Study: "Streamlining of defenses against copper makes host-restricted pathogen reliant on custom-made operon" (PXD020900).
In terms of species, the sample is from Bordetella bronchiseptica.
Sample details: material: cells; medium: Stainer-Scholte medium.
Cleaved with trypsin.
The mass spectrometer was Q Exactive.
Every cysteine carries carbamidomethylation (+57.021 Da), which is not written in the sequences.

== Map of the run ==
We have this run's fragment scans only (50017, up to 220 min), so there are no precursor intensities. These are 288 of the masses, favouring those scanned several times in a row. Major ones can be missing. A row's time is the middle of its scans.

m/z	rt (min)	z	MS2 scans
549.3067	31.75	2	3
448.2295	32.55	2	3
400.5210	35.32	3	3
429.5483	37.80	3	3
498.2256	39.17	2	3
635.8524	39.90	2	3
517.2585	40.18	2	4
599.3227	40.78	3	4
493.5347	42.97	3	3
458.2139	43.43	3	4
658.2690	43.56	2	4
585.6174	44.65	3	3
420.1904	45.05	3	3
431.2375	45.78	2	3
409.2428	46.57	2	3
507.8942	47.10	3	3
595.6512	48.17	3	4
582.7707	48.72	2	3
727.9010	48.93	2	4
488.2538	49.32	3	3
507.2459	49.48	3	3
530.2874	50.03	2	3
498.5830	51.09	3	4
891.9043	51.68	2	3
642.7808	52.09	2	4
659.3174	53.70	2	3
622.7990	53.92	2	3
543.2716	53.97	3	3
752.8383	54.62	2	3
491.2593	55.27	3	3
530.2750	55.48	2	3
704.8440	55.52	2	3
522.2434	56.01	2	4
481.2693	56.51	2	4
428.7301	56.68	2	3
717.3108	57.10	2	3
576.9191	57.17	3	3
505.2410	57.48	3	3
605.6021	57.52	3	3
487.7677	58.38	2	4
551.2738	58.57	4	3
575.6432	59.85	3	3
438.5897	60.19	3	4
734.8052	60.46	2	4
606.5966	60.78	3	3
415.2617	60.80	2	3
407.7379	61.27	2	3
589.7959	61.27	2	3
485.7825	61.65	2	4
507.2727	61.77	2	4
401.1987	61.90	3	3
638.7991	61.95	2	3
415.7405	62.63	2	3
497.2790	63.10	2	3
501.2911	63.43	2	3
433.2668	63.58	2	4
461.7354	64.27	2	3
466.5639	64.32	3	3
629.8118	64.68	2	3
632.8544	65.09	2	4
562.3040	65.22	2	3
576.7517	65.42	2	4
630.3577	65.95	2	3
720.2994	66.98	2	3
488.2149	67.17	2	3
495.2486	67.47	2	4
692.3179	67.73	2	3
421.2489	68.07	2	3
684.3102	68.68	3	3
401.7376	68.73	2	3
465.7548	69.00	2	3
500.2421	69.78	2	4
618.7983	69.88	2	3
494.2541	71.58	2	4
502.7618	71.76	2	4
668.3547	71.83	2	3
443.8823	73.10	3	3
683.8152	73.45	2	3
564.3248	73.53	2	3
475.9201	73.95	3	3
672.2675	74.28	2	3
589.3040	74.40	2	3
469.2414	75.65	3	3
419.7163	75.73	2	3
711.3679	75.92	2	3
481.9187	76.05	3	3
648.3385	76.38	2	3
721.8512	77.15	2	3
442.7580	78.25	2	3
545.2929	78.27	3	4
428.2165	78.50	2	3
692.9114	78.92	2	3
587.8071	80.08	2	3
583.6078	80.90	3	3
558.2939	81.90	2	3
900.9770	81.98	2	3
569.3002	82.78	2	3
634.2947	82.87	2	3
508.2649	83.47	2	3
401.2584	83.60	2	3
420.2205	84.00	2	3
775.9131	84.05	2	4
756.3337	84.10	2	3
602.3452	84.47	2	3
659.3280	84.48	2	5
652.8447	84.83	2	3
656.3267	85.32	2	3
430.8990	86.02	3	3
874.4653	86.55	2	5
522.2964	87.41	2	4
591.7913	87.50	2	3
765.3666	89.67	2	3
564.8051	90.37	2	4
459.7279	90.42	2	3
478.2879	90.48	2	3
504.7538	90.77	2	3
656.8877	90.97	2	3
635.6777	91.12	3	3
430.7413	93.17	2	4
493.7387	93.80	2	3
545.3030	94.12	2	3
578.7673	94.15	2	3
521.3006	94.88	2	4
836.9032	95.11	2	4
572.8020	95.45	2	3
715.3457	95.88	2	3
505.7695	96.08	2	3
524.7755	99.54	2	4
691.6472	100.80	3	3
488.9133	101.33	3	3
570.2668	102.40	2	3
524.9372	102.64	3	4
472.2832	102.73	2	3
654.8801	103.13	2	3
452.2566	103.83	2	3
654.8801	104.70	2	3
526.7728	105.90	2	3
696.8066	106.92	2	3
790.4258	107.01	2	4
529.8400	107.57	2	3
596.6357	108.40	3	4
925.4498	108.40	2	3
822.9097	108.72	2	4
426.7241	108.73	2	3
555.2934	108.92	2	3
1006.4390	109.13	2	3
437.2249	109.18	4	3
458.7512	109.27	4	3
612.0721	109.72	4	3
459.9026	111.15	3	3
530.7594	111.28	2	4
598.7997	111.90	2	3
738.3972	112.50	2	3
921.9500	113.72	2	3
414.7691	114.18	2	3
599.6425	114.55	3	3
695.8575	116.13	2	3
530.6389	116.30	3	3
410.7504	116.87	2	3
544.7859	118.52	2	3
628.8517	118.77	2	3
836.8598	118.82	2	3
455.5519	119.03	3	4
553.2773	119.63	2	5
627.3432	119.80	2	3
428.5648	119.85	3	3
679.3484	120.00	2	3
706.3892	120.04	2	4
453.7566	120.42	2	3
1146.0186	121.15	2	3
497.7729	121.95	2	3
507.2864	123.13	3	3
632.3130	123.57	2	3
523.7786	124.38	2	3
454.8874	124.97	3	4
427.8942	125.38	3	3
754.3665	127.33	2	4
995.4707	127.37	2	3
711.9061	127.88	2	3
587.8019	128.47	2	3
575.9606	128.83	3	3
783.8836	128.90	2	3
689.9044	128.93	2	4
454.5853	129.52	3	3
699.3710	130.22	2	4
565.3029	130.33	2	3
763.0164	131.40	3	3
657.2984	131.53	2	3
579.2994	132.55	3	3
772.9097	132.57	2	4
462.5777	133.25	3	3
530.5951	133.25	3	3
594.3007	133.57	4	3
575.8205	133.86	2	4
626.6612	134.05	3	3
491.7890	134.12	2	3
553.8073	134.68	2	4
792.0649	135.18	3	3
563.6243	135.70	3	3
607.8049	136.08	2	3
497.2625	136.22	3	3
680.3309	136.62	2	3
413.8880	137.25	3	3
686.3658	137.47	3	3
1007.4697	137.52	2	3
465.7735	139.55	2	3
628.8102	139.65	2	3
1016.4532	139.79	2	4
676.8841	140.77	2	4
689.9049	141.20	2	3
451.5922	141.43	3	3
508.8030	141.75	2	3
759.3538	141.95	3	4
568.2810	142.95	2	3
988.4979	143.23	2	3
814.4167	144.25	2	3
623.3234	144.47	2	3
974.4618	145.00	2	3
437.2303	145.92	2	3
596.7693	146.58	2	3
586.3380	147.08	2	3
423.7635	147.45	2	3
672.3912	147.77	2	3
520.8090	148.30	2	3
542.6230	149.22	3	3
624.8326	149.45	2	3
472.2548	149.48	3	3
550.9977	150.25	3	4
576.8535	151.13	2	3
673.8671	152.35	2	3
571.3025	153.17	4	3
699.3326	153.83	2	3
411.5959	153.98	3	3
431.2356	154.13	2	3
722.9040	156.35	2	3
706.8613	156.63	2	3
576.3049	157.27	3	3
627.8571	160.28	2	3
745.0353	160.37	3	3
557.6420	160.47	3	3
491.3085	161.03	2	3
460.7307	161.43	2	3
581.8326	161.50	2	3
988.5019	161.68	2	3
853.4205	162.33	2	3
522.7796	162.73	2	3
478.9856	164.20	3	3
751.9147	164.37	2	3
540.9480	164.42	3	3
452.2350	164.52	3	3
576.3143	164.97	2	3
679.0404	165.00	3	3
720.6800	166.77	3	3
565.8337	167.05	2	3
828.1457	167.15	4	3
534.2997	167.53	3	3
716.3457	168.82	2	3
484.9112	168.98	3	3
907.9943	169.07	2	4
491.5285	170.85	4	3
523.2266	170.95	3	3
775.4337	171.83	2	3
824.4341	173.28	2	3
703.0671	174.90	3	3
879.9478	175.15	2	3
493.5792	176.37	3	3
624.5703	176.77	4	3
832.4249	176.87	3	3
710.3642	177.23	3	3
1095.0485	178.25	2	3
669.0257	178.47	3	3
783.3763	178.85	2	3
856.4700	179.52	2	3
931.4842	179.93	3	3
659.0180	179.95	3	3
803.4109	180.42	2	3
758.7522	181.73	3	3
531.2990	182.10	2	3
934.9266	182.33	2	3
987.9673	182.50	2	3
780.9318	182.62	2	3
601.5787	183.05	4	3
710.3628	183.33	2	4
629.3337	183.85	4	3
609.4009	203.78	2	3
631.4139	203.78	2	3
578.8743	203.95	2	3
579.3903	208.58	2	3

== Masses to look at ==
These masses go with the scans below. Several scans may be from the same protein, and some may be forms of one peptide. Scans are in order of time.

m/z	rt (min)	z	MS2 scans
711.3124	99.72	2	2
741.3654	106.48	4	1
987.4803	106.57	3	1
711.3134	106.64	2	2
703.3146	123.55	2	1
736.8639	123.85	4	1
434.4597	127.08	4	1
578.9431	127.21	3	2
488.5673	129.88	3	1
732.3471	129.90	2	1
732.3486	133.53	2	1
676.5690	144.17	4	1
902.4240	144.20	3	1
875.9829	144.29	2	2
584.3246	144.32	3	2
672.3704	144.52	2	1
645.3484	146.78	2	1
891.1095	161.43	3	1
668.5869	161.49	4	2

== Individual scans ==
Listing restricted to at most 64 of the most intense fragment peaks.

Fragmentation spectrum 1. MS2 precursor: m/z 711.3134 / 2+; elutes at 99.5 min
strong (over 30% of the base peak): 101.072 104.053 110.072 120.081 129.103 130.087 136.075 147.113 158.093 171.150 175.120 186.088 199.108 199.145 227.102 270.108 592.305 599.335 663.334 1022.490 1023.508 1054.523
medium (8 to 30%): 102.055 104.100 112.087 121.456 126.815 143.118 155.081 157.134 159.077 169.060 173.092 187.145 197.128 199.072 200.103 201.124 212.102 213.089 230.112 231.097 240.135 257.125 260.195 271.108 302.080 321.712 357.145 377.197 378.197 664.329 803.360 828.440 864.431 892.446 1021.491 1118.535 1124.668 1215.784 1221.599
Possible sequences: {"MGDPETQPIMM[Oxidation]R": "tentative", "MGDPETQPIM[Oxidation]MR": "tentative"}
The fragments leave the site open.
From: Phosphoribosylamine--glycine ligase (purD, A0ABR4RDM4)
Annotated peaks, assuming the first:
| m/z | ion |
|---|---|
| 101.072 | immonium Q |
| 102.055 | immonium E |
| 104.053 | immonium M |
| 112.087 | immonium R-17 |
| 158.093 | y1-17 |
| 175.120 | y1 |
| 599.335 | y5-64 |
| 663.334 | y5 |
| 828.440 | y7-64 |
| 892.446 | y7 |
| 1021.491 | y8 |
| 1118.535 | y9 |

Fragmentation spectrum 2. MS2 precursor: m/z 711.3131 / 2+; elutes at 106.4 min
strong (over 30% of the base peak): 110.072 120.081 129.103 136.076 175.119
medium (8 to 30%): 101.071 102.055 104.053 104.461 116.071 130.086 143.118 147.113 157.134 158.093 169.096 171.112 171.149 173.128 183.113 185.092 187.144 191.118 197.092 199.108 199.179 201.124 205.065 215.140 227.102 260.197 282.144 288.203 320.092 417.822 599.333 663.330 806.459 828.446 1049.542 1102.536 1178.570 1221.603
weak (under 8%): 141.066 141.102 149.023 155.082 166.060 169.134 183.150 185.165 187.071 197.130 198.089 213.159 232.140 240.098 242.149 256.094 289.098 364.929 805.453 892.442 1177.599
Possible sequences: {"M[Oxidation]GDPETQPIMMR": "leaning", "MGDPETQPIM[Oxidation]MR": "doubtful", "MGDPETQPIMM[Oxidation]R": "doubtful"}
The fragments leave the site open.
From: Phosphoribosylamine--glycine ligase (purD, A0ABR4RDM4)
Annotated peaks, assuming the first:
| m/z | ion |
|---|---|
| 101.071 | immonium Q |
| 102.055 | immonium E |
| 104.053 | immonium M |
| 141.066 | b2-64 |
| 158.093 | y1-17 |
| 175.119 | y1 |
| 205.065 | b2 |
| 256.094 | b3-64 |
| 320.092 | b3 |
| 1102.536 | y9 |

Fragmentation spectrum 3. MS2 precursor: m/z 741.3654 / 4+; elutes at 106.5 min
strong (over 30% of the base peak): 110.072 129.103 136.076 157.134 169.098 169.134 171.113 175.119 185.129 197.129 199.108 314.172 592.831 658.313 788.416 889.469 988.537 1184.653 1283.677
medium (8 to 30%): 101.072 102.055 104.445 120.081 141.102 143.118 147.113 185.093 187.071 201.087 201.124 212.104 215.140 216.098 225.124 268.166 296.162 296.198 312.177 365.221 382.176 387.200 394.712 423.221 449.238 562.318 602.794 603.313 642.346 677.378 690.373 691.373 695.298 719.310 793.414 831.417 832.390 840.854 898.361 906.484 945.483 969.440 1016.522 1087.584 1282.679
Possible sequences: {"LKDGDAGPNTGGM[Oxidation]GAYSPAPVVTPELHHR as its M+2 isotope": "fairly confident"}
From: Phosphoribosylamine--glycine ligase (purD, A0ABR4RDM4)
Annotated peaks:
| m/z | ion |
|---|---|
| 102.055 | immonium E |
| 110.072 | immonium H |
| 136.076 | immonium Y |
| 175.119 | y1 |
| 199.108 | b4-17^2 |
| 216.098 | int TGG |
| 225.124 | y3^2 |
| 268.166 | int APV |
| 296.198 | int PVV |
| 312.177 | y2 |
| 365.221 | int PAPV |
| 394.712 | y6^2 |
| 449.238 | y3 |
| 562.318 | y4 |
| 592.831 | y10^2 |
| 691.373 | y5 |
| 788.416 | y6 |
| 793.414 | y14-17^2 |
| 889.469 | y7 |
| 988.537 | y8 |
| 1087.584 | y9 |
| 1184.653 | y10 |

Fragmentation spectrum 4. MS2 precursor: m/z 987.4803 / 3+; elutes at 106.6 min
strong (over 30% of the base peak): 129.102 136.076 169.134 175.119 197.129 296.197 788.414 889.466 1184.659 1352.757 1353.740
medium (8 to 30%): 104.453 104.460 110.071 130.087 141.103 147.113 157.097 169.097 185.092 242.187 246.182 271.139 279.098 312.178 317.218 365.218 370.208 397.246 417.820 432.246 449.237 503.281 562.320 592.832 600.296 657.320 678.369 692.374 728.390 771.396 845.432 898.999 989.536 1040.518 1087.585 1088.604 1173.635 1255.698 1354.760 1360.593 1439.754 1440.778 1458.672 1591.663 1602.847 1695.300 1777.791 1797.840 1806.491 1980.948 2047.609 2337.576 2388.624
Possible sequences: {"LKDGDAGPNTGGM[Oxidation]GAYSPAPVVTPELHHR": "confident"}
From: Phosphoribosylamine--glycine ligase (purD, A0ABR4RDM4)
Annotated peaks:
| m/z | ion |
|---|---|
| 110.071 | immonium H |
| 136.076 | immonium Y |
| 141.103 | int PA-28 |
| 157.097 | int SP-28 |
| 169.097 | int PA |
| 169.134 | int PV-28 |
| 175.119 | y1 |
| 185.092 | int SP |
| 197.129 | int PV |
| 242.187 | b2 |
| 296.197 | int PVV |
| 312.178 | y2 |
| 365.218 | int PAPV |
| 397.246 | int PVVT |
| 449.237 | y3 |
| 562.320 | y4 |
| 592.832 | y10^2 |
| 600.296 | b6 |
| 657.320 | b7 |
| 771.396 | y6-17 |
| 788.414 | y6 |
| 889.466 | y7 |
| 1087.585 | y9 |
| 1184.659 | y10 |
| 1255.698 | y11 |
| 1352.757 | y12 |
| 1439.754 | y13 |
| 1591.663 | b17-17 |
| 1602.847 | y14 |

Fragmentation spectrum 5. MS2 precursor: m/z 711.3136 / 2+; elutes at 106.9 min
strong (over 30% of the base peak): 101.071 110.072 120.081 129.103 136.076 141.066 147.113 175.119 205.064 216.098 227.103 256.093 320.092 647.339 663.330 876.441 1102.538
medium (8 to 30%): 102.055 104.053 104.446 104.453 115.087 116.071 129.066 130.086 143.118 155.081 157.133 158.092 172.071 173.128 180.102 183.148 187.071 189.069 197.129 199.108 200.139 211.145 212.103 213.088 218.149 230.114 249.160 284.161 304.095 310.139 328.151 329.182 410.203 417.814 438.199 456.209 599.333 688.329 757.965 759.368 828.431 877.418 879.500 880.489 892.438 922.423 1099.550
Possible sequences: {"M[Oxidation]GDPETQPIMMR": "fairly confident"}
From: Phosphoribosylamine--glycine ligase (purD, A0ABR4RDM4)
Annotated peaks:
| m/z | ion |
|---|---|
| 101.071 | immonium Q |
| 102.055 | immonium E |
| 104.053 | immonium M |
| 141.066 | b2-64 |
| 158.092 | y1-17 |
| 175.119 | y1 |
| 205.064 | b2 |
| 256.093 | b3-64 |
| 310.139 | int PET-18 |
| 320.092 | b3 |
| 328.151 | int PET |
| 456.209 | int PETQ |
| 647.339 | y5 |
| 876.441 | y7 |
| 1102.538 | y9 |

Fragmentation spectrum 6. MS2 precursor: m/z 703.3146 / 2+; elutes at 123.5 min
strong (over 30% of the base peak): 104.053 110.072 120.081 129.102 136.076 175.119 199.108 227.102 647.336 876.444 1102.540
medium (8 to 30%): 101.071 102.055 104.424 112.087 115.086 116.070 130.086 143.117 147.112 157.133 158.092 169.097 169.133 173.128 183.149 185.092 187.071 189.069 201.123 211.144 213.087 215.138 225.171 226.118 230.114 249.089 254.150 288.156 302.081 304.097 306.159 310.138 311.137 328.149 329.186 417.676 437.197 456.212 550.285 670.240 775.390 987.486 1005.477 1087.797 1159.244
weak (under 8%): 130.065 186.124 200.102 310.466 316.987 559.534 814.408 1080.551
Compared with scan 5, the neutral mass is about 16.00 Da lighter. The peaks in common include scan 5's y1, y5, y7 and y9. Shifted by that mass: that scan's b2 to 189.069, b3 to 304.097.
Possible sequences: {"MGDPETQPIMMR": "confident"}
From: Phosphoribosylamine--glycine ligase (purD, A0ABR4RDM4)
Annotated peaks:
| m/z | ion |
|---|---|
| 101.071 | immonium Q |
| 102.055 | immonium E |
| 104.053 | immonium M |
| 112.087 | immonium R-17 |
| 158.092 | y1-17 |
| 175.119 | y1 |
| 189.069 | b2 |
| 304.097 | b3 |
| 306.159 | y2 |
| 310.138 | int PET-18 |
| 328.149 | int PET |
| 437.197 | y3 |
| 550.285 | y4 |
| 647.336 | y5 |
| 775.390 | y6 |
| 876.444 | y7 |
| 987.486 | y8-18 |
| 1005.477 | y8 |
| 1102.540 | y9 |

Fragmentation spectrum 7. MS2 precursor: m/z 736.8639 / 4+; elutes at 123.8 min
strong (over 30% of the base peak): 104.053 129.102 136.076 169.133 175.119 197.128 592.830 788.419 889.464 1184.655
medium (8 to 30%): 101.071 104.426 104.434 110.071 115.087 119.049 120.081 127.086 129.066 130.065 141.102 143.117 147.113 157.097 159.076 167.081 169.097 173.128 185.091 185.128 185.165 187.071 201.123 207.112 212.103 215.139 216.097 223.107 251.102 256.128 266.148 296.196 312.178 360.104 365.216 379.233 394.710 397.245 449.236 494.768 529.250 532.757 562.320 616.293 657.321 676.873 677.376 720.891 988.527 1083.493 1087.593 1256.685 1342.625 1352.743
Against scan 4, the neutral mass is about 15.99 Da lighter. Recurring here: that scan's y3, y4, y6, y7, y9, y10, y10^2 and y12.
Possible sequences: {"LKDGDAGPNTGGMGAYSPAPVVTPELHHR": "fairly confident"}
From: Phosphoribosylamine--glycine ligase (purD, A0ABR4RDM4)
Annotated peaks:
| m/z | ion |
|---|---|
| 101.071 | int AG-28 |
| 104.053 | immonium M |
| 110.071 | immonium H |
| 129.066 | int AG |
| 136.076 | immonium Y |
| 141.102 | int PA-28 |
| 157.097 | int SP-28 |
| 159.076 | int TG |
| 167.081 | int SP-18 |
| 169.097 | int PA |
| 169.133 | int PV-28 |
| 173.128 | int VT-28 |
| 175.119 | y1 |
| 185.091 | int SP |
| 187.071 | int DA |
| 197.128 | int PV |
| 201.123 | int VT |
| 212.103 | int PN |
| 216.097 | int NT |
| 223.107 | int YS-28 |
| 251.102 | int YS |
| 256.128 | b5-18^2 |
| 266.148 | int PAP |
| 296.196 | int PVV |
| 312.178 | y2 |
| 365.216 | int PAPV |
| 394.710 | y6^2 |
| 397.245 | int PVVT |
| 449.236 | y3 |
| 494.768 | y8^2 |
| 562.320 | y4 |
| 592.830 | y10^2 |
| 657.321 | b7 |
| 676.873 | y12^2 |
| 677.376 | y12^2 13C |
| 788.419 | y6 |
| 889.464 | y7 |
| 988.527 | y8 |
| 1083.493 | b12 |
| 1087.593 | y9 |
| 1184.655 | y10 |
| 1352.743 | y12 |

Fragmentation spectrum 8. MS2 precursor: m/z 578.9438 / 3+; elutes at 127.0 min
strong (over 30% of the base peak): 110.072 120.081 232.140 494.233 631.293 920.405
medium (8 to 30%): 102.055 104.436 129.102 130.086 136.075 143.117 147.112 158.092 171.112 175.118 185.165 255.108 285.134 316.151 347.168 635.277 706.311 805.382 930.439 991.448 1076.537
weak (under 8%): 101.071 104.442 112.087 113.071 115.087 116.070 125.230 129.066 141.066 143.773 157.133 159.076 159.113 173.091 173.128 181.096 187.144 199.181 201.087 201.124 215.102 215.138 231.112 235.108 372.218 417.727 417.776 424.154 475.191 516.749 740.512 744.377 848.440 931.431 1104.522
Possible sequences: {"DRAYEAVDAIHFDGR": "confident"}
From: Phosphoribosylamine--glycine ligase (purD, A0ABR4RDM4)
Annotated peaks:
| m/z | ion |
|---|---|
| 102.055 | immonium E |
| 110.072 | immonium H |
| 112.087 | immonium R-17 |
| 120.081 | immonium F |
| 136.075 | immonium Y |
| 143.117 | int AV-28 |
| 158.092 | y1-17 |
| 171.112 | int AV |
| 173.091 | int EA-28 |
| 175.118 | y1 |
| 201.087 | int EA |
| 215.102 | int VD |
| 232.140 | y2 |
| 235.108 | int AY |
| 255.108 | b2-17 |
| 285.134 | int HF |
| 316.151 | y5^2 |
| 347.168 | y3 |
| 494.233 | y4 |
| 631.293 | y5 |
| 635.277 | b5 |
| 706.311 | b6 |
| 744.377 | y6 |
| 805.382 | b7 |
| 920.405 | b8 |
| 930.439 | y8 |
| 991.448 | b9 |
| 1076.537 | a10 |
| 1104.522 | b10 |

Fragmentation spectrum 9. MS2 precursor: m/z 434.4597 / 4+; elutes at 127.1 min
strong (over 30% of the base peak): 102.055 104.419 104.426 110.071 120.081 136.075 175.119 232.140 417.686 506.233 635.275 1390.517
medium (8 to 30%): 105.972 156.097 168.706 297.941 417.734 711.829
Same neutral mass as scan 8, in a different charge state and at about the same time. Recurring here: that scan's b5, y1 and y2.
Possible sequences: {"DRAYEAVDAIHFDGR": "fairly confident"}
From: Phosphoribosylamine--glycine ligase (purD, A0ABR4RDM4)
Annotated peaks:
| m/z | ion |
|---|---|
| 102.055 | immonium E |
| 110.071 | immonium H |
| 120.081 | immonium F |
| 136.075 | immonium Y |
| 175.119 | y1 |
| 232.140 | y2 |
| 506.233 | b4 |
| 635.275 | b5 |

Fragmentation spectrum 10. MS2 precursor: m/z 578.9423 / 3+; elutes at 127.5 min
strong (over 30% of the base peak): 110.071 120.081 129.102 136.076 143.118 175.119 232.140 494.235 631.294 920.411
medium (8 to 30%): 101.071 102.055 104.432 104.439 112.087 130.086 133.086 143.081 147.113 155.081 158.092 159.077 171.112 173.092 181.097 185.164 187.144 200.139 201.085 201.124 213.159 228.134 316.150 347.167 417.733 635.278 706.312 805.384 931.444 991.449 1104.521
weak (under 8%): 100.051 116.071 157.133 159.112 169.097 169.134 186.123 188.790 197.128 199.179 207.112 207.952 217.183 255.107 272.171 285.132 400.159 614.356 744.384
Same precursor as scan 8. Shared peaks include that scan's b9, y1, y2, y3, y4, y5, y5^2 and y6.
Possible sequences: {"DRAYEAVDAIHFDGR": "confident"}
From: Phosphoribosylamine--glycine ligase (purD, A0ABR4RDM4)
Annotated peaks:
| m/z | ion |
|---|---|
| 102.055 | immonium E |
| 110.071 | immonium H |
| 112.087 | immonium R-17 |
| 120.081 | immonium F |
| 136.076 | immonium Y |
| 143.118 | int AV-28 |
| 158.092 | y1-17 |
| 171.112 | int AV |
| 173.092 | int EA-28 |
| 175.119 | y1 |
| 201.085 | int EA |
| 232.140 | y2 |
| 255.107 | b2-17 |
| 285.132 | int HF |
| 316.150 | y5^2 |
| 347.167 | y3 |
| 400.159 | int HFD |
| 494.235 | y4 |
| 631.294 | y5 |
| 635.278 | b5 |
| 706.312 | b6 |
| 744.384 | y6 |
| 805.384 | b7 |
| 920.411 | b8 |
| 991.449 | b9 |

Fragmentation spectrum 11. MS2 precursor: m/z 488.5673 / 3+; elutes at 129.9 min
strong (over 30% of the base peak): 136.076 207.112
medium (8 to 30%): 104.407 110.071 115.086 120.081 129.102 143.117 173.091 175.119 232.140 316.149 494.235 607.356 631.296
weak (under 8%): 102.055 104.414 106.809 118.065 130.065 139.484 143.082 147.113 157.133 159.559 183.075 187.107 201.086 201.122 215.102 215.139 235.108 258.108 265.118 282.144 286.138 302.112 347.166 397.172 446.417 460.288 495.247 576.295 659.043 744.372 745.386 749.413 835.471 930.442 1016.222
Compared with scan 10, this peptide measures about 271.13 Da lighter. The peaks in common include scan 10's y1, y2, y3, y4, y5, y5^2 and y6.
Possible sequences: {"AYEAVDAIHFDGR": "confident"}
From: Phosphoribosylamine--glycine ligase (purD, A0ABR4RDM4)
Annotated peaks:
| m/z | ion |
|---|---|
| 102.055 | immonium E |
| 110.071 | immonium H |
| 120.081 | immonium F |
| 136.076 | immonium Y |
| 173.091 | int EA-28 |
| 175.119 | y1 |
| 183.075 | int EA-18 |
| 187.107 | int VD-28 |
| 201.086 | int EA |
| 207.112 | a2 |
| 215.102 | int VD |
| 232.140 | y2 |
| 235.108 | b2 |
| 286.138 | int AVD |
| 316.149 | y5^2 |
| 347.166 | y3 |
| 494.235 | y4 |
| 631.296 | y5 |
| 744.372 | y6 |
| 930.442 | y8 |

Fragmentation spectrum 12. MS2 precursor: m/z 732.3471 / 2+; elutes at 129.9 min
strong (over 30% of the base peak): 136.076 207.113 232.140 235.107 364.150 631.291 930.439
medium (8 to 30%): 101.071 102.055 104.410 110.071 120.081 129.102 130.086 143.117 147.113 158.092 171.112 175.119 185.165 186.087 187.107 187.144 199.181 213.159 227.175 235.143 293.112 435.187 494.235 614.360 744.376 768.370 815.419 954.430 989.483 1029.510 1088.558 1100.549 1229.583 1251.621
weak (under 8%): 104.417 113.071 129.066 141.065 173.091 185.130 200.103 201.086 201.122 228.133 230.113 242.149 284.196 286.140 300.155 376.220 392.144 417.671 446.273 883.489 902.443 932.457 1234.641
Same neutral mass as scan 11, in a different charge state and at about the same time. Recurring here: that scan's b2, y1, y2, y4, y5, y6 and y8.
Possible sequences: {"AYEAVDAIHFDGR": "confident"}
From: Phosphoribosylamine--glycine ligase (purD, A0ABR4RDM4)
Annotated peaks:
| m/z | ion |
|---|---|
| 102.055 | immonium E |
| 110.071 | immonium H |
| 120.081 | immonium F |
| 136.076 | immonium Y |
| 143.117 | int AV-28 |
| 158.092 | y1-17 |
| 171.112 | int AV |
| 173.091 | int EA-28 |
| 175.119 | y1 |
| 185.130 | int AI |
| 201.086 | int EA |
| 207.113 | a2 |
| 232.140 | y2 |
| 235.107 | b2 |
| 286.140 | int AVD |
| 293.112 | int YE |
| 300.155 | int EAV |
| 364.150 | b3 |
| 435.187 | b4 |
| 494.235 | y4 |
| 631.291 | y5 |
| 744.376 | y6 |
| 815.419 | y7 |
| 930.439 | y8 |
| 1029.510 | y9 |
| 1100.549 | y10 |
| 1229.583 | y11 |

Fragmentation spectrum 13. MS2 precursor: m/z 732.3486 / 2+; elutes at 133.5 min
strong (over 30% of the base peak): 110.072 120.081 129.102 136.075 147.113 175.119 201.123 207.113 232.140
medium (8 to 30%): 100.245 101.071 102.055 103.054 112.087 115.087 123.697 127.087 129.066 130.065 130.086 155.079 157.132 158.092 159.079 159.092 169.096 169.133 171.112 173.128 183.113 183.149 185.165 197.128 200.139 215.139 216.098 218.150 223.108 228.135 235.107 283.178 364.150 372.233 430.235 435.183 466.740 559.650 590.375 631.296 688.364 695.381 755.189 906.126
Same neutral mass as scan 11, in a different charge state, but 4 min later. Recurring here: that scan's b2, y1, y2 and y5.
Possible sequences: {"AYEAVDAIHFDGR": "confident"}
From: Phosphoribosylamine--glycine ligase (purD, A0ABR4RDM4)
Annotated peaks:
| m/z | ion |
|---|---|
| 102.055 | immonium E |
| 110.072 | immonium H |
| 112.087 | immonium R-17 |
| 120.081 | immonium F |
| 136.075 | immonium Y |
| 158.092 | y1-17 |
| 171.112 | int AV |
| 175.119 | y1 |
| 207.113 | a2 |
| 232.140 | y2 |
| 235.107 | b2 |
| 364.150 | b3 |
| 435.183 | b4 |
| 631.296 | y5 |

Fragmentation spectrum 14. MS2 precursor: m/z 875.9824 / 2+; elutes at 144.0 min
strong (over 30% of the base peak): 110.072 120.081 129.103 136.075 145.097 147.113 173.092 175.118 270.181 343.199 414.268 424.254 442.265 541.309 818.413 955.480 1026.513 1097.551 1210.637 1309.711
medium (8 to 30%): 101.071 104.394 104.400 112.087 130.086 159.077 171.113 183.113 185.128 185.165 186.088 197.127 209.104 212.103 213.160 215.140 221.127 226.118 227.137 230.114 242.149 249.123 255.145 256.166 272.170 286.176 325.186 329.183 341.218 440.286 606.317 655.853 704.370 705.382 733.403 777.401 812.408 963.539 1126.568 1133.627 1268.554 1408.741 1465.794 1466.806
Possible sequences: {"TALGVVLAAHNYPATPR": "confident"}
From: Phosphoribosylamine--glycine ligase (purD, A0ABR4RDM4)
Annotated peaks:
| m/z | ion |
|---|---|
| 110.072 | immonium H |
| 112.087 | immonium R-17 |
| 136.075 | immonium Y |
| 145.097 | a2 |
| 171.113 | int LG |
| 173.092 | b2 |
| 175.118 | y1 |
| 185.128 | int AL |
| 185.165 | int VL-28 |
| 209.104 | int AH |
| 213.160 | int VL |
| 242.149 | int ALG |
| 255.145 | y2-17 |
| 256.166 | int GVV |
| 270.181 | int LGV |
| 272.170 | y2 |
| 286.176 | b3 |
| 325.186 | b4-18 |
| 341.218 | int ALGV |
| 343.199 | b4 |
| 414.268 | a5 |
| 424.254 | b5-18 |
| 442.265 | b5 |
| 541.309 | y5 |
| 704.370 | y6 |
| 733.403 | y14^2 |
| 818.413 | y7 |
| 955.480 | y8 |
| 1026.513 | y9 |
| 1097.551 | y10 |
| 1210.637 | b12 |
| 1309.711 | y12 |
| 1465.794 | y14 |
| 1466.806 | y14 13C |

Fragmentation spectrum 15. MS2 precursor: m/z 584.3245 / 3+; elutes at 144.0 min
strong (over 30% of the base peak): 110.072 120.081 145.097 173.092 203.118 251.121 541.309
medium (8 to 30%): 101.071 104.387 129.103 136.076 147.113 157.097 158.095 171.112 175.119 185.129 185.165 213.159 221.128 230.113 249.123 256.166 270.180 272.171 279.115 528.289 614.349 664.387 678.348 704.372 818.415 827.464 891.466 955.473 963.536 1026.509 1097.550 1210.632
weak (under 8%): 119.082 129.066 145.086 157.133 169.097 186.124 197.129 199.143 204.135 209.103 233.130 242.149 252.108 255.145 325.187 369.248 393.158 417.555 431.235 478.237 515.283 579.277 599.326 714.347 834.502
Same neutral mass as scan 14, in a different charge state and at about the same time. Shared peaks include that scan's y1, y2, y5, y6, y7, y8, y9 and y10.
Possible sequences: {"TALGVVLAAHNYPATPR": "confident"}
From: Phosphoribosylamine--glycine ligase (purD, A0ABR4RDM4)
Annotated peaks:
| m/z | ion |
|---|---|
| 110.072 | immonium H |
| 129.103 | int GV-28 |
| 136.076 | immonium Y |
| 145.097 | a2 |
| 157.097 | int GV |
| 157.133 | int AL-28 |
| 158.095 | y1-17 |
| 169.097 | int PA |
| 171.112 | int LG |
| 173.092 | b2 |
| 175.119 | y1 |
| 185.129 | int AL |
| 185.165 | int VL-28 |
| 199.143 | int VV |
| 209.103 | int AH |
| 213.159 | int VL |
| 242.149 | int ALG |
| 252.108 | int HN |
| 255.145 | y2-17 |
| 256.166 | int GVV |
| 270.180 | int LGV |
| 272.171 | y2 |
| 325.187 | b4-18 |
| 369.248 | int LGVV |
| 478.237 | y8^2 |
| 541.309 | y5 |
| 704.372 | y6 |
| 818.415 | y7 |
| 955.473 | y8 |
| 1026.509 | y9 |
| 1097.550 | y10 |
| 1210.632 | y11 |
Probably mixed in: TQFWHQLVDAPGQAR (3+, m/z 585.30): b2 230.113, y4 431.235, y5 528.289, y6 599.326, y7 714.347

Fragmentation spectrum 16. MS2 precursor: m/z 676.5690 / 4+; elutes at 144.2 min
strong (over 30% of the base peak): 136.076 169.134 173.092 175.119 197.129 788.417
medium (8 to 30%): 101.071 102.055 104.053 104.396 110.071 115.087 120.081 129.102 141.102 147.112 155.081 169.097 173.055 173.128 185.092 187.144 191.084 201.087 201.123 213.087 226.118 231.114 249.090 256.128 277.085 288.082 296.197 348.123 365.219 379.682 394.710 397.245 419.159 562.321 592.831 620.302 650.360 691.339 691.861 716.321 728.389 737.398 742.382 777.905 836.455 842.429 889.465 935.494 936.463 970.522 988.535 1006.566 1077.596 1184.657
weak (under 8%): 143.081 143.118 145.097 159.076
Relative to scan 7, the neutral mass is about 241.18 Da lighter. Recurring here: scan 7's y1, y4, y6, y6^2, y7, y8, y10 and y10^2.
Possible sequences: {"DGDAGPNTGGMGAYSPAPVVTPELHHR": "fairly confident"}
From: Phosphoribosylamine--glycine ligase (purD, A0ABR4RDM4)
Annotated peaks:
| m/z | ion |
|---|---|
| 102.055 | immonium E |
| 104.053 | immonium M |
| 110.071 | immonium H |
| 136.076 | immonium Y |
| 173.055 | b2 |
| 175.119 | y1 |
| 226.118 | int AGP |
| 256.128 | int SPA |
| 288.082 | b3 |
| 296.197 | int PVV |
| 365.219 | int PAPV |
| 394.710 | y6^2 |
| 397.245 | int PVVT |
| 562.321 | y4 |
| 592.831 | y10^2 |
| 788.417 | y6 |
| 889.465 | y7 |
| 970.522 | y8-18 |
| 988.535 | y8 |
| 1184.657 | y10 |
Probably mixed in: M[Oxidation]EAAVVSGIAFSR (2+, m/z 677.35): b2 277.085, b3 348.123, b4 419.159, y6 650.360, y7 737.398, y10 1006.566

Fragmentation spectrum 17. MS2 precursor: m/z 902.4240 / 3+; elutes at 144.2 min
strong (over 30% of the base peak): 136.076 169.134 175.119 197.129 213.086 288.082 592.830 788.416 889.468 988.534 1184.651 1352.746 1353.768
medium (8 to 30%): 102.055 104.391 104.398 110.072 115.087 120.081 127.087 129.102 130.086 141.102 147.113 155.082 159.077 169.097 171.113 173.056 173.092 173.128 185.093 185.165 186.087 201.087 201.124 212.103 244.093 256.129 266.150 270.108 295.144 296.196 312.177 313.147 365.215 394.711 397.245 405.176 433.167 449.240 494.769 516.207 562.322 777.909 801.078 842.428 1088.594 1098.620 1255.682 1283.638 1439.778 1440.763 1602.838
Possible sequences: {"DGDAGPNTGGMGAYSPAPVVTPELHHR as its M+2 isotope": "fairly confident", "DGDAGPN[Deamidated]TGGMGAYSPAPVVTPELHHR as its M+1 isotope": "doubtful"}
A deamidated peptide is hard to tell from a heavier isotope of the unmodified one.
From: Phosphoribosylamine--glycine ligase (purD, A0ABR4RDM4)
Annotated peaks, assuming the first:
| m/z | ion |
|---|---|
| 102.055 | immonium E |
| 110.072 | immonium H |
| 127.087 | int GP-28 |
| 136.076 | immonium Y |
| 141.102 | int PA-28 |
| 155.082 | int GP |
| 159.077 | int TG |
| 169.097 | int PA |
| 169.134 | int PV-28 |
| 173.056 | b2 |
| 173.128 | int VT-28 |
| 175.119 | y1 |
| 185.093 | int SP |
| 197.129 | int PV |
| 201.124 | int VT |
| 212.103 | int PN |
| 244.093 | int GDA |
| 256.129 | int SPA |
| 266.150 | int PAP |
| 288.082 | b3 |
| 296.196 | int PVV |
| 312.177 | y2 |
| 365.215 | int PAPV |
| 394.711 | y6^2 |
| 397.245 | int PVVT |
| 449.240 | y3 |
| 494.769 | y8^2 |
| 562.322 | y4 |
| 592.830 | y10^2 |
| 788.416 | y6 |
| 889.468 | y7 |
| 988.534 | y8 |
| 1184.651 | y10 |
| 1255.682 | y11 |
| 1352.746 | y12 |
| 1439.778 | y13 |
| 1602.838 | y14 |

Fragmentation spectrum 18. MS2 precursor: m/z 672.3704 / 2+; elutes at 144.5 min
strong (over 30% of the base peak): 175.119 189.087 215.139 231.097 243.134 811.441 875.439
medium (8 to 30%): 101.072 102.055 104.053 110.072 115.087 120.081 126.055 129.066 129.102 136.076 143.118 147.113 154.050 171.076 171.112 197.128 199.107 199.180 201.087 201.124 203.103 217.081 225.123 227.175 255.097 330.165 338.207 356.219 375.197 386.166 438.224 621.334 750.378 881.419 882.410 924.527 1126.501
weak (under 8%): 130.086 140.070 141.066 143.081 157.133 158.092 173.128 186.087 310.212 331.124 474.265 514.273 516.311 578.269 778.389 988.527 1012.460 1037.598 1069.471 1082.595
Possible sequences: {"EIILPTVQGM[Oxidation]AR": "confident"}
From: Phosphoribosylamine--glycine ligase (purD, A0ABR4RDM4)
Annotated peaks:
| m/z | ion |
|---|---|
| 101.072 | immonium Q |
| 102.055 | a1 |
| 104.053 | immonium M |
| 158.092 | y1-17 |
| 175.119 | y1 |
| 215.139 | a2 |
| 225.123 | b2-18 |
| 243.134 | b2 |
| 338.207 | b3-18 |
| 356.219 | b3 |
| 438.224 | y8^2 |
| 514.273 | y5-64 |
| 578.269 | y5 |
| 778.389 | y7 |
| 811.441 | y8-64 |
| 875.439 | y8 |
| 924.527 | y9-64 |
| 988.527 | y9 |
Probably mixed in: SEGGMMEFVAER (2+, m/z 671.79): b2 217.081, b4 331.124, y3 375.197, y4 474.265, y5 621.334, y6 750.378, y7 881.419, y8 1012.460, y10 1126.501

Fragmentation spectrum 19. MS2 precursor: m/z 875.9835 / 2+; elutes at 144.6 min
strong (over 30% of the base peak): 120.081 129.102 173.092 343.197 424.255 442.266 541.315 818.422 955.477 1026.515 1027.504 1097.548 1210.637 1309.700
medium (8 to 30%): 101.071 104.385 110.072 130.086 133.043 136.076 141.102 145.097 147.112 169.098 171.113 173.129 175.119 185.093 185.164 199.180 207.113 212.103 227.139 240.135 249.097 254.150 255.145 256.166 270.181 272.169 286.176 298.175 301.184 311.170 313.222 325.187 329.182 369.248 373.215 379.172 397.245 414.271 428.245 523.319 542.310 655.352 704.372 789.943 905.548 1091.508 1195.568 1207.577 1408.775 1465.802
Same neutral mass as scan 15, at another charge. Shared peaks include that scan's y1, y2, y5, y6, y7, y8, y9 and y10.
Possible sequences: {"TALGVVLAAHNYPATPR": "confident"}
From: Phosphoribosylamine--glycine ligase (purD, A0ABR4RDM4)
Annotated peaks:
| m/z | ion |
|---|---|
| 110.072 | immonium H |
| 136.076 | immonium Y |
| 141.102 | int PA-28 |
| 145.097 | a2 |
| 169.098 | int PA |
| 171.113 | int LG |
| 173.092 | b2 |
| 175.119 | y1 |
| 255.145 | y2-17 |
| 256.166 | int GVV |
| 270.181 | int LGV |
| 272.169 | y2 |
| 286.176 | b3 |
| 325.187 | b4-18 |
| 343.197 | b4 |
| 369.248 | int LGVV |
| 373.215 | y3 |
| 414.271 | a5 |
| 424.255 | b5-18 |
| 442.266 | b5 |
| 523.319 | b6-18 |
| 541.315 | y5 |
| 655.352 | y12^2 |
| 704.372 | y6 |
| 789.943 | y15^2 |
| 818.422 | y7 |
| 955.477 | y8 |
| 1026.515 | y9 |
| 1097.548 | y10 |
| 1210.637 | b12 |
| 1309.700 | y12 |
| 1408.775 | y13 |
| 1465.802 | y14 |

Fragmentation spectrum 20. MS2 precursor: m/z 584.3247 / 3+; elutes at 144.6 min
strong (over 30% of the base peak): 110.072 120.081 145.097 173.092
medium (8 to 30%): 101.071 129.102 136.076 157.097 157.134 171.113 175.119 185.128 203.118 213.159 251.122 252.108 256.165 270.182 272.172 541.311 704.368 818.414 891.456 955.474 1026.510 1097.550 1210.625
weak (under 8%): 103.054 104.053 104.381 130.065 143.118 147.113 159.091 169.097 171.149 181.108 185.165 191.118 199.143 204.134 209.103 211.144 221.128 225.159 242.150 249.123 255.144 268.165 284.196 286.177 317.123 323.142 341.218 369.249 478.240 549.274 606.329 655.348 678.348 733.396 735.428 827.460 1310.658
Same neutral mass as scan 19, in a different charge state and at about the same time. Recurring here: that scan's y2, y5, y6, y7, y8, y9, y10 and y12^2.
Possible sequences: {"TALGVVLAAHNYPATPR": "confident"}
From: Phosphoribosylamine--glycine ligase (purD, A0ABR4RDM4)
Annotated peaks:
| m/z | ion |
|---|---|
| 110.072 | immonium H |
| 129.102 | int GV-28 |
| 136.076 | immonium Y |
| 143.118 | int LG-28 |
| 145.097 | a2 |
| 157.097 | int GV |
| 157.134 | int AL-28 |
| 169.097 | int PA |
| 171.113 | int LG |
| 171.149 | int VV-28 |
| 173.092 | b2 |
| 175.119 | y1 |
| 181.108 | int AH-28 |
| 185.128 | int AL |
| 185.165 | int VL-28 |
| 199.143 | int VV |
| 209.103 | int AH |
| 213.159 | int VL |
| 242.150 | int ALG |
| 252.108 | int HN |
| 255.144 | y2-17 |
| 256.165 | int GVV |
| 268.165 | b3-18 |
| 270.182 | int LGV |
| 272.172 | y2 |
| 284.196 | int VLA |
| 286.177 | b3 |
| 341.218 | int ALGV |
| 369.249 | int LGVV |
| 478.240 | y8^2 |
| 541.311 | y5 |
| 549.274 | y10^2 |
| 655.348 | y12^2 |
| 704.368 | y6 |
| 733.396 | y14^2 |
| 818.414 | y7 |
| 955.474 | y8 |
| 1026.510 | y9 |
| 1097.550 | y10 |
| 1210.625 | y11 |

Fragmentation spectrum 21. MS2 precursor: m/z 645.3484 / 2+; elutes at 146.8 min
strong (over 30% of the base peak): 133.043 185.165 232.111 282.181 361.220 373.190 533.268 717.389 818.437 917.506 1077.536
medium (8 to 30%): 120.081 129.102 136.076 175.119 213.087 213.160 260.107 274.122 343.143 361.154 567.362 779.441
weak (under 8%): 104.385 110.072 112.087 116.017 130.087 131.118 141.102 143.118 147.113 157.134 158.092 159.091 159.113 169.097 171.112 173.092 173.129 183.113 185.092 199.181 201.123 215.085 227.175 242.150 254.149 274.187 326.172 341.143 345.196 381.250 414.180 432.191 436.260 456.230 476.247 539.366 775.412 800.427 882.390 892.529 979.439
Possible sequences: {"VLCVTALGDSVR": "confident"}
From: Phosphoribosylamine--glycine ligase (purD, A0ABR4RDM4)
Annotated peaks:
| m/z | ion |
|---|---|
| 112.087 | immonium R-17 |
| 133.043 | immonium C(cam) |
| 143.118 | int LG-28 |
| 158.092 | y1-17 |
| 171.112 | int LG |
| 173.092 | int TA |
| 173.129 | int VT-28 |
| 175.119 | y1 |
| 183.113 | int VT-18 |
| 185.165 | a2 |
| 201.123 | int VT |
| 213.160 | b2 |
| 232.111 | int CV-28 |
| 242.150 | int ALG |
| 260.107 | int CV |
| 274.122 | int LC |
| 274.187 | y2 |
| 343.143 | int CVT-18 |
| 345.196 | a3 |
| 361.154 | int CVT |
| 361.220 | y3 |
| 373.190 | b3 |
| 432.191 | int CVTA |
| 476.247 | y4 |
| 533.268 | y5 |
| 717.389 | y7 |
| 800.427 | y8-18 |
| 818.437 | y8 |
| 917.506 | y9 |
| 1077.536 | y10 |

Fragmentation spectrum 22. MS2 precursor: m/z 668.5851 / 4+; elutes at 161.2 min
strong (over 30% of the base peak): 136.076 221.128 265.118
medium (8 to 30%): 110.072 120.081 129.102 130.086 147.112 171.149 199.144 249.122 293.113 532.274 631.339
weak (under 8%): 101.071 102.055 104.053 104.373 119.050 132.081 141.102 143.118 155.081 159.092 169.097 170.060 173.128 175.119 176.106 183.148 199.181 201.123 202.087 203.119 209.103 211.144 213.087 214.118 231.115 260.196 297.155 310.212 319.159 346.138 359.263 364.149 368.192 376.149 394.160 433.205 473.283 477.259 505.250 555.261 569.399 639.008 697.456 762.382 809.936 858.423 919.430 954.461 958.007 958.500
Possible sequences: {"YETFTDPAQAHAYVDQHGAPIVIK": "fairly confident"}
From: Phosphoribosylamine--glycine ligase (purD, A0ABR4RDM4)
Annotated peaks:
| m/z | ion |
|---|---|
| 101.071 | immonium Q |
| 102.055 | immonium E |
| 110.072 | immonium H |
| 120.081 | immonium F |
| 129.102 | y1-18 |
| 130.086 | y1-17 |
| 136.076 | immonium Y |
| 141.102 | int PA-28 |
| 147.112 | y1 |
| 169.097 | int PA |
| 183.148 | int PI-28 |
| 209.103 | int AH |
| 211.144 | int PI |
| 213.087 | int DP |
| 221.128 | int TF-28 |
| 249.122 | int TF |
| 260.196 | y2 |
| 265.118 | a2 |
| 293.113 | b2 |
| 297.155 | int PAQ |
| 310.212 | int PIV |
| 359.263 | y3 |
| 368.192 | int PAQA |
| 376.149 | b3-18 |
| 394.160 | b3 |
| 473.283 | y9-17^2 |
| 505.250 | int PAQAH |
| 569.399 | y5 |
| 639.008 | y18^3 |
| 697.456 | y7 |
| 809.936 | y15^2 |
| 958.007 | y18^2 |
Probably mixed in: FDTAHGKFPGTVTVDGDYMVVNGDK (4+, m/z 668.32): y3 319.159, b3 364.149, y4 433.205, y5 532.274, y6 631.339, y7 762.382

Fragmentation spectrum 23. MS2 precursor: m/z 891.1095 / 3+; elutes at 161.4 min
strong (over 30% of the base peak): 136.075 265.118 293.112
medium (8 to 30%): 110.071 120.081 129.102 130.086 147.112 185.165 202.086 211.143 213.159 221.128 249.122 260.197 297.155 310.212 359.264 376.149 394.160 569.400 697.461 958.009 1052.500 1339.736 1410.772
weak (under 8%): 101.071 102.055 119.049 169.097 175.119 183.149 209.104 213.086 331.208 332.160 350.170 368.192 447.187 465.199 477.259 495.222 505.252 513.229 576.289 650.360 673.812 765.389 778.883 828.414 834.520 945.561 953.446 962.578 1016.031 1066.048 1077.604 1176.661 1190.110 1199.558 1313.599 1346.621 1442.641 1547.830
The same neutral mass as scan 22, at another charge and at about the same time. Recurring here: that scan's b2, b3, y1, y2, y3, y5, y7 and y18^2.
Possible sequences: {"YETFTDPAQAHAYVDQHGAPIVIK": "confident"}
From: Phosphoribosylamine--glycine ligase (purD, A0ABR4RDM4)
Annotated peaks:
| m/z | ion |
|---|---|
| 101.071 | immonium Q |
| 102.055 | immonium E |
| 110.071 | immonium H |
| 120.081 | immonium F |
| 129.102 | y1-18 |
| 130.086 | y1-17 |
| 136.075 | immonium Y |
| 147.112 | y1 |
| 169.097 | int PA |
| 183.149 | int PI-28 |
| 185.165 | int IV-28 |
| 209.104 | int AH |
| 211.143 | int PI |
| 213.086 | int DP |
| 213.159 | int IV |
| 221.128 | int TF-28 |
| 249.122 | int TF |
| 260.197 | y2 |
| 265.118 | a2 |
| 293.112 | b2 |
| 297.155 | int PAQ |
| 310.212 | int PIV |
| 332.160 | int TFT-18 |
| 350.170 | int TFT |
| 359.264 | y3 |
| 368.192 | int PAQA |
| 376.149 | b3-18 |
| 394.160 | b3 |
| 465.199 | int TFTD |
| 505.252 | int PAQAH |
| 569.400 | y5 |
| 576.289 | int PAQAHA |
| 697.461 | y7 |
| 834.520 | y8 |
| 958.009 | y18^2 |
| 962.578 | y9 |
| 1066.048 | y20^2 |
| 1077.604 | y10 |
| 1176.661 | y11 |
| 1190.110 | y22^2 |
| 1339.736 | y12 |
| 1410.772 | y13 |
| 1547.830 | y14 |

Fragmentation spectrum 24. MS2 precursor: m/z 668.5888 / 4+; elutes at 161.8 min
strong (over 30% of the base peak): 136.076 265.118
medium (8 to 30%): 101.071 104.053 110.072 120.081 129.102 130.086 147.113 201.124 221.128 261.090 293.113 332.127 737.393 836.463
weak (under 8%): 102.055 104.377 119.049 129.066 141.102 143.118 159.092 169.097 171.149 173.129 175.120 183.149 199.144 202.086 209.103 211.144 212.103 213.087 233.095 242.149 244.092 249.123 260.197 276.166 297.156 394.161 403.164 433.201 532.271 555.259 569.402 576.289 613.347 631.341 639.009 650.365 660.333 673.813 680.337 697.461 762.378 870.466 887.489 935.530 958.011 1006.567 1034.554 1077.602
The same precursor as scan 22. Shared peaks include that scan's b2, b3, y1, y2, y5, y7, y18^2 and y18^3.
Possible sequences: {"YETFTDPAQAHAYVDQHGAPIVIK": "fairly confident"}
From: Phosphoribosylamine--glycine ligase (purD, A0ABR4RDM4)
Annotated peaks:
| m/z | ion |
|---|---|
| 101.071 | immonium Q |
| 102.055 | immonium E |
| 110.072 | immonium H |
| 120.081 | immonium F |
| 129.066 | int GA |
| 129.102 | y1-18 |
| 130.086 | y1-17 |
| 136.076 | immonium Y |
| 141.102 | int PA-28 |
| 147.113 | y1 |
| 169.097 | int PA |
| 183.149 | int PI-28 |
| 209.103 | int AH |
| 211.144 | int PI |
| 213.087 | int DP |
| 221.128 | int TF-28 |
| 244.092 | int DQ |
| 249.123 | int TF |
| 260.197 | y2 |
| 265.118 | a2 |
| 293.113 | b2 |
| 297.156 | int PAQ |
| 394.161 | b3 |
| 569.402 | y5 |
| 576.289 | int PAQAHA |
| 639.009 | y18^3 |
| 697.461 | y7 |
| 958.011 | y18^2 |
| 1077.602 | y10 |
Probably mixed in: MEAAVVSGIAFSR (2+, m/z 669.35): y1 175.120, b2 261.090, b3 332.127, b4 403.164, y6 650.365, y7 737.393, y8 836.463, y9 935.530, y10 1006.567

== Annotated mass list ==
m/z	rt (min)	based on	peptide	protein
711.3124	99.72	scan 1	MGDPETQPIMM[Oxidation]R (site uncertain)	purD
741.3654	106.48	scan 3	LKDGDAGPNTGGM[Oxidation]GAYSPAPVVTPELHHR as its M+2 isotope	purD
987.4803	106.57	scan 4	LKDGDAGPNTGGM[Oxidation]GAYSPAPVVTPELHHR	purD
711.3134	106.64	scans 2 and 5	M[Oxidation]GDPETQPIMMR	purD
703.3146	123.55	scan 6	MGDPETQPIMMR	purD
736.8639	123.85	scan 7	LKDGDAGPNTGGMGAYSPAPVVTPELHHR	purD
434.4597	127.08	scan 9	DRAYEAVDAIHFDGR	purD
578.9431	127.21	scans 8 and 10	DRAYEAVDAIHFDGR	purD
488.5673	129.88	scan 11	AYEAVDAIHFDGR	purD
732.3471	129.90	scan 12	AYEAVDAIHFDGR	purD
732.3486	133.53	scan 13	AYEAVDAIHFDGR	purD
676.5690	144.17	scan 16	DGDAGPNTGGMGAYSPAPVVTPELHHR	purD
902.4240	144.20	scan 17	DGDAGPNTGGMGAYSPAPVVTPELHHR as its M+2 isotope	purD
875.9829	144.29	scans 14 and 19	TALGVVLAAHNYPATPR	purD
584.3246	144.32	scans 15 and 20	TALGVVLAAHNYPATPR	purD
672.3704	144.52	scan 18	EIILPTVQGM[Oxidation]AR	purD
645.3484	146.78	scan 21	VLCVTALGDSVR	purD
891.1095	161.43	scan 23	YETFTDPAQAHAYVDQHGAPIVIK	purD
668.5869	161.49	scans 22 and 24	YETFTDPAQAHAYVDQHGAPIVIK	purD

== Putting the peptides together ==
- Scans 1, 2, 3, 4, 5, 6, 7, 8, 9, 10, 11, 12, 13, 14, 15, 16, 17, 18, 19, 20, 21, 22, 23 and 24: 9 peptides of Phosphoribosylamine--glycine ligase (purD, A0ABR4RDM4). These scans cover residues 120-143, 216-244, 248-259, 293-304, 332-348, 384-395 and 399-413 of its 436 residues.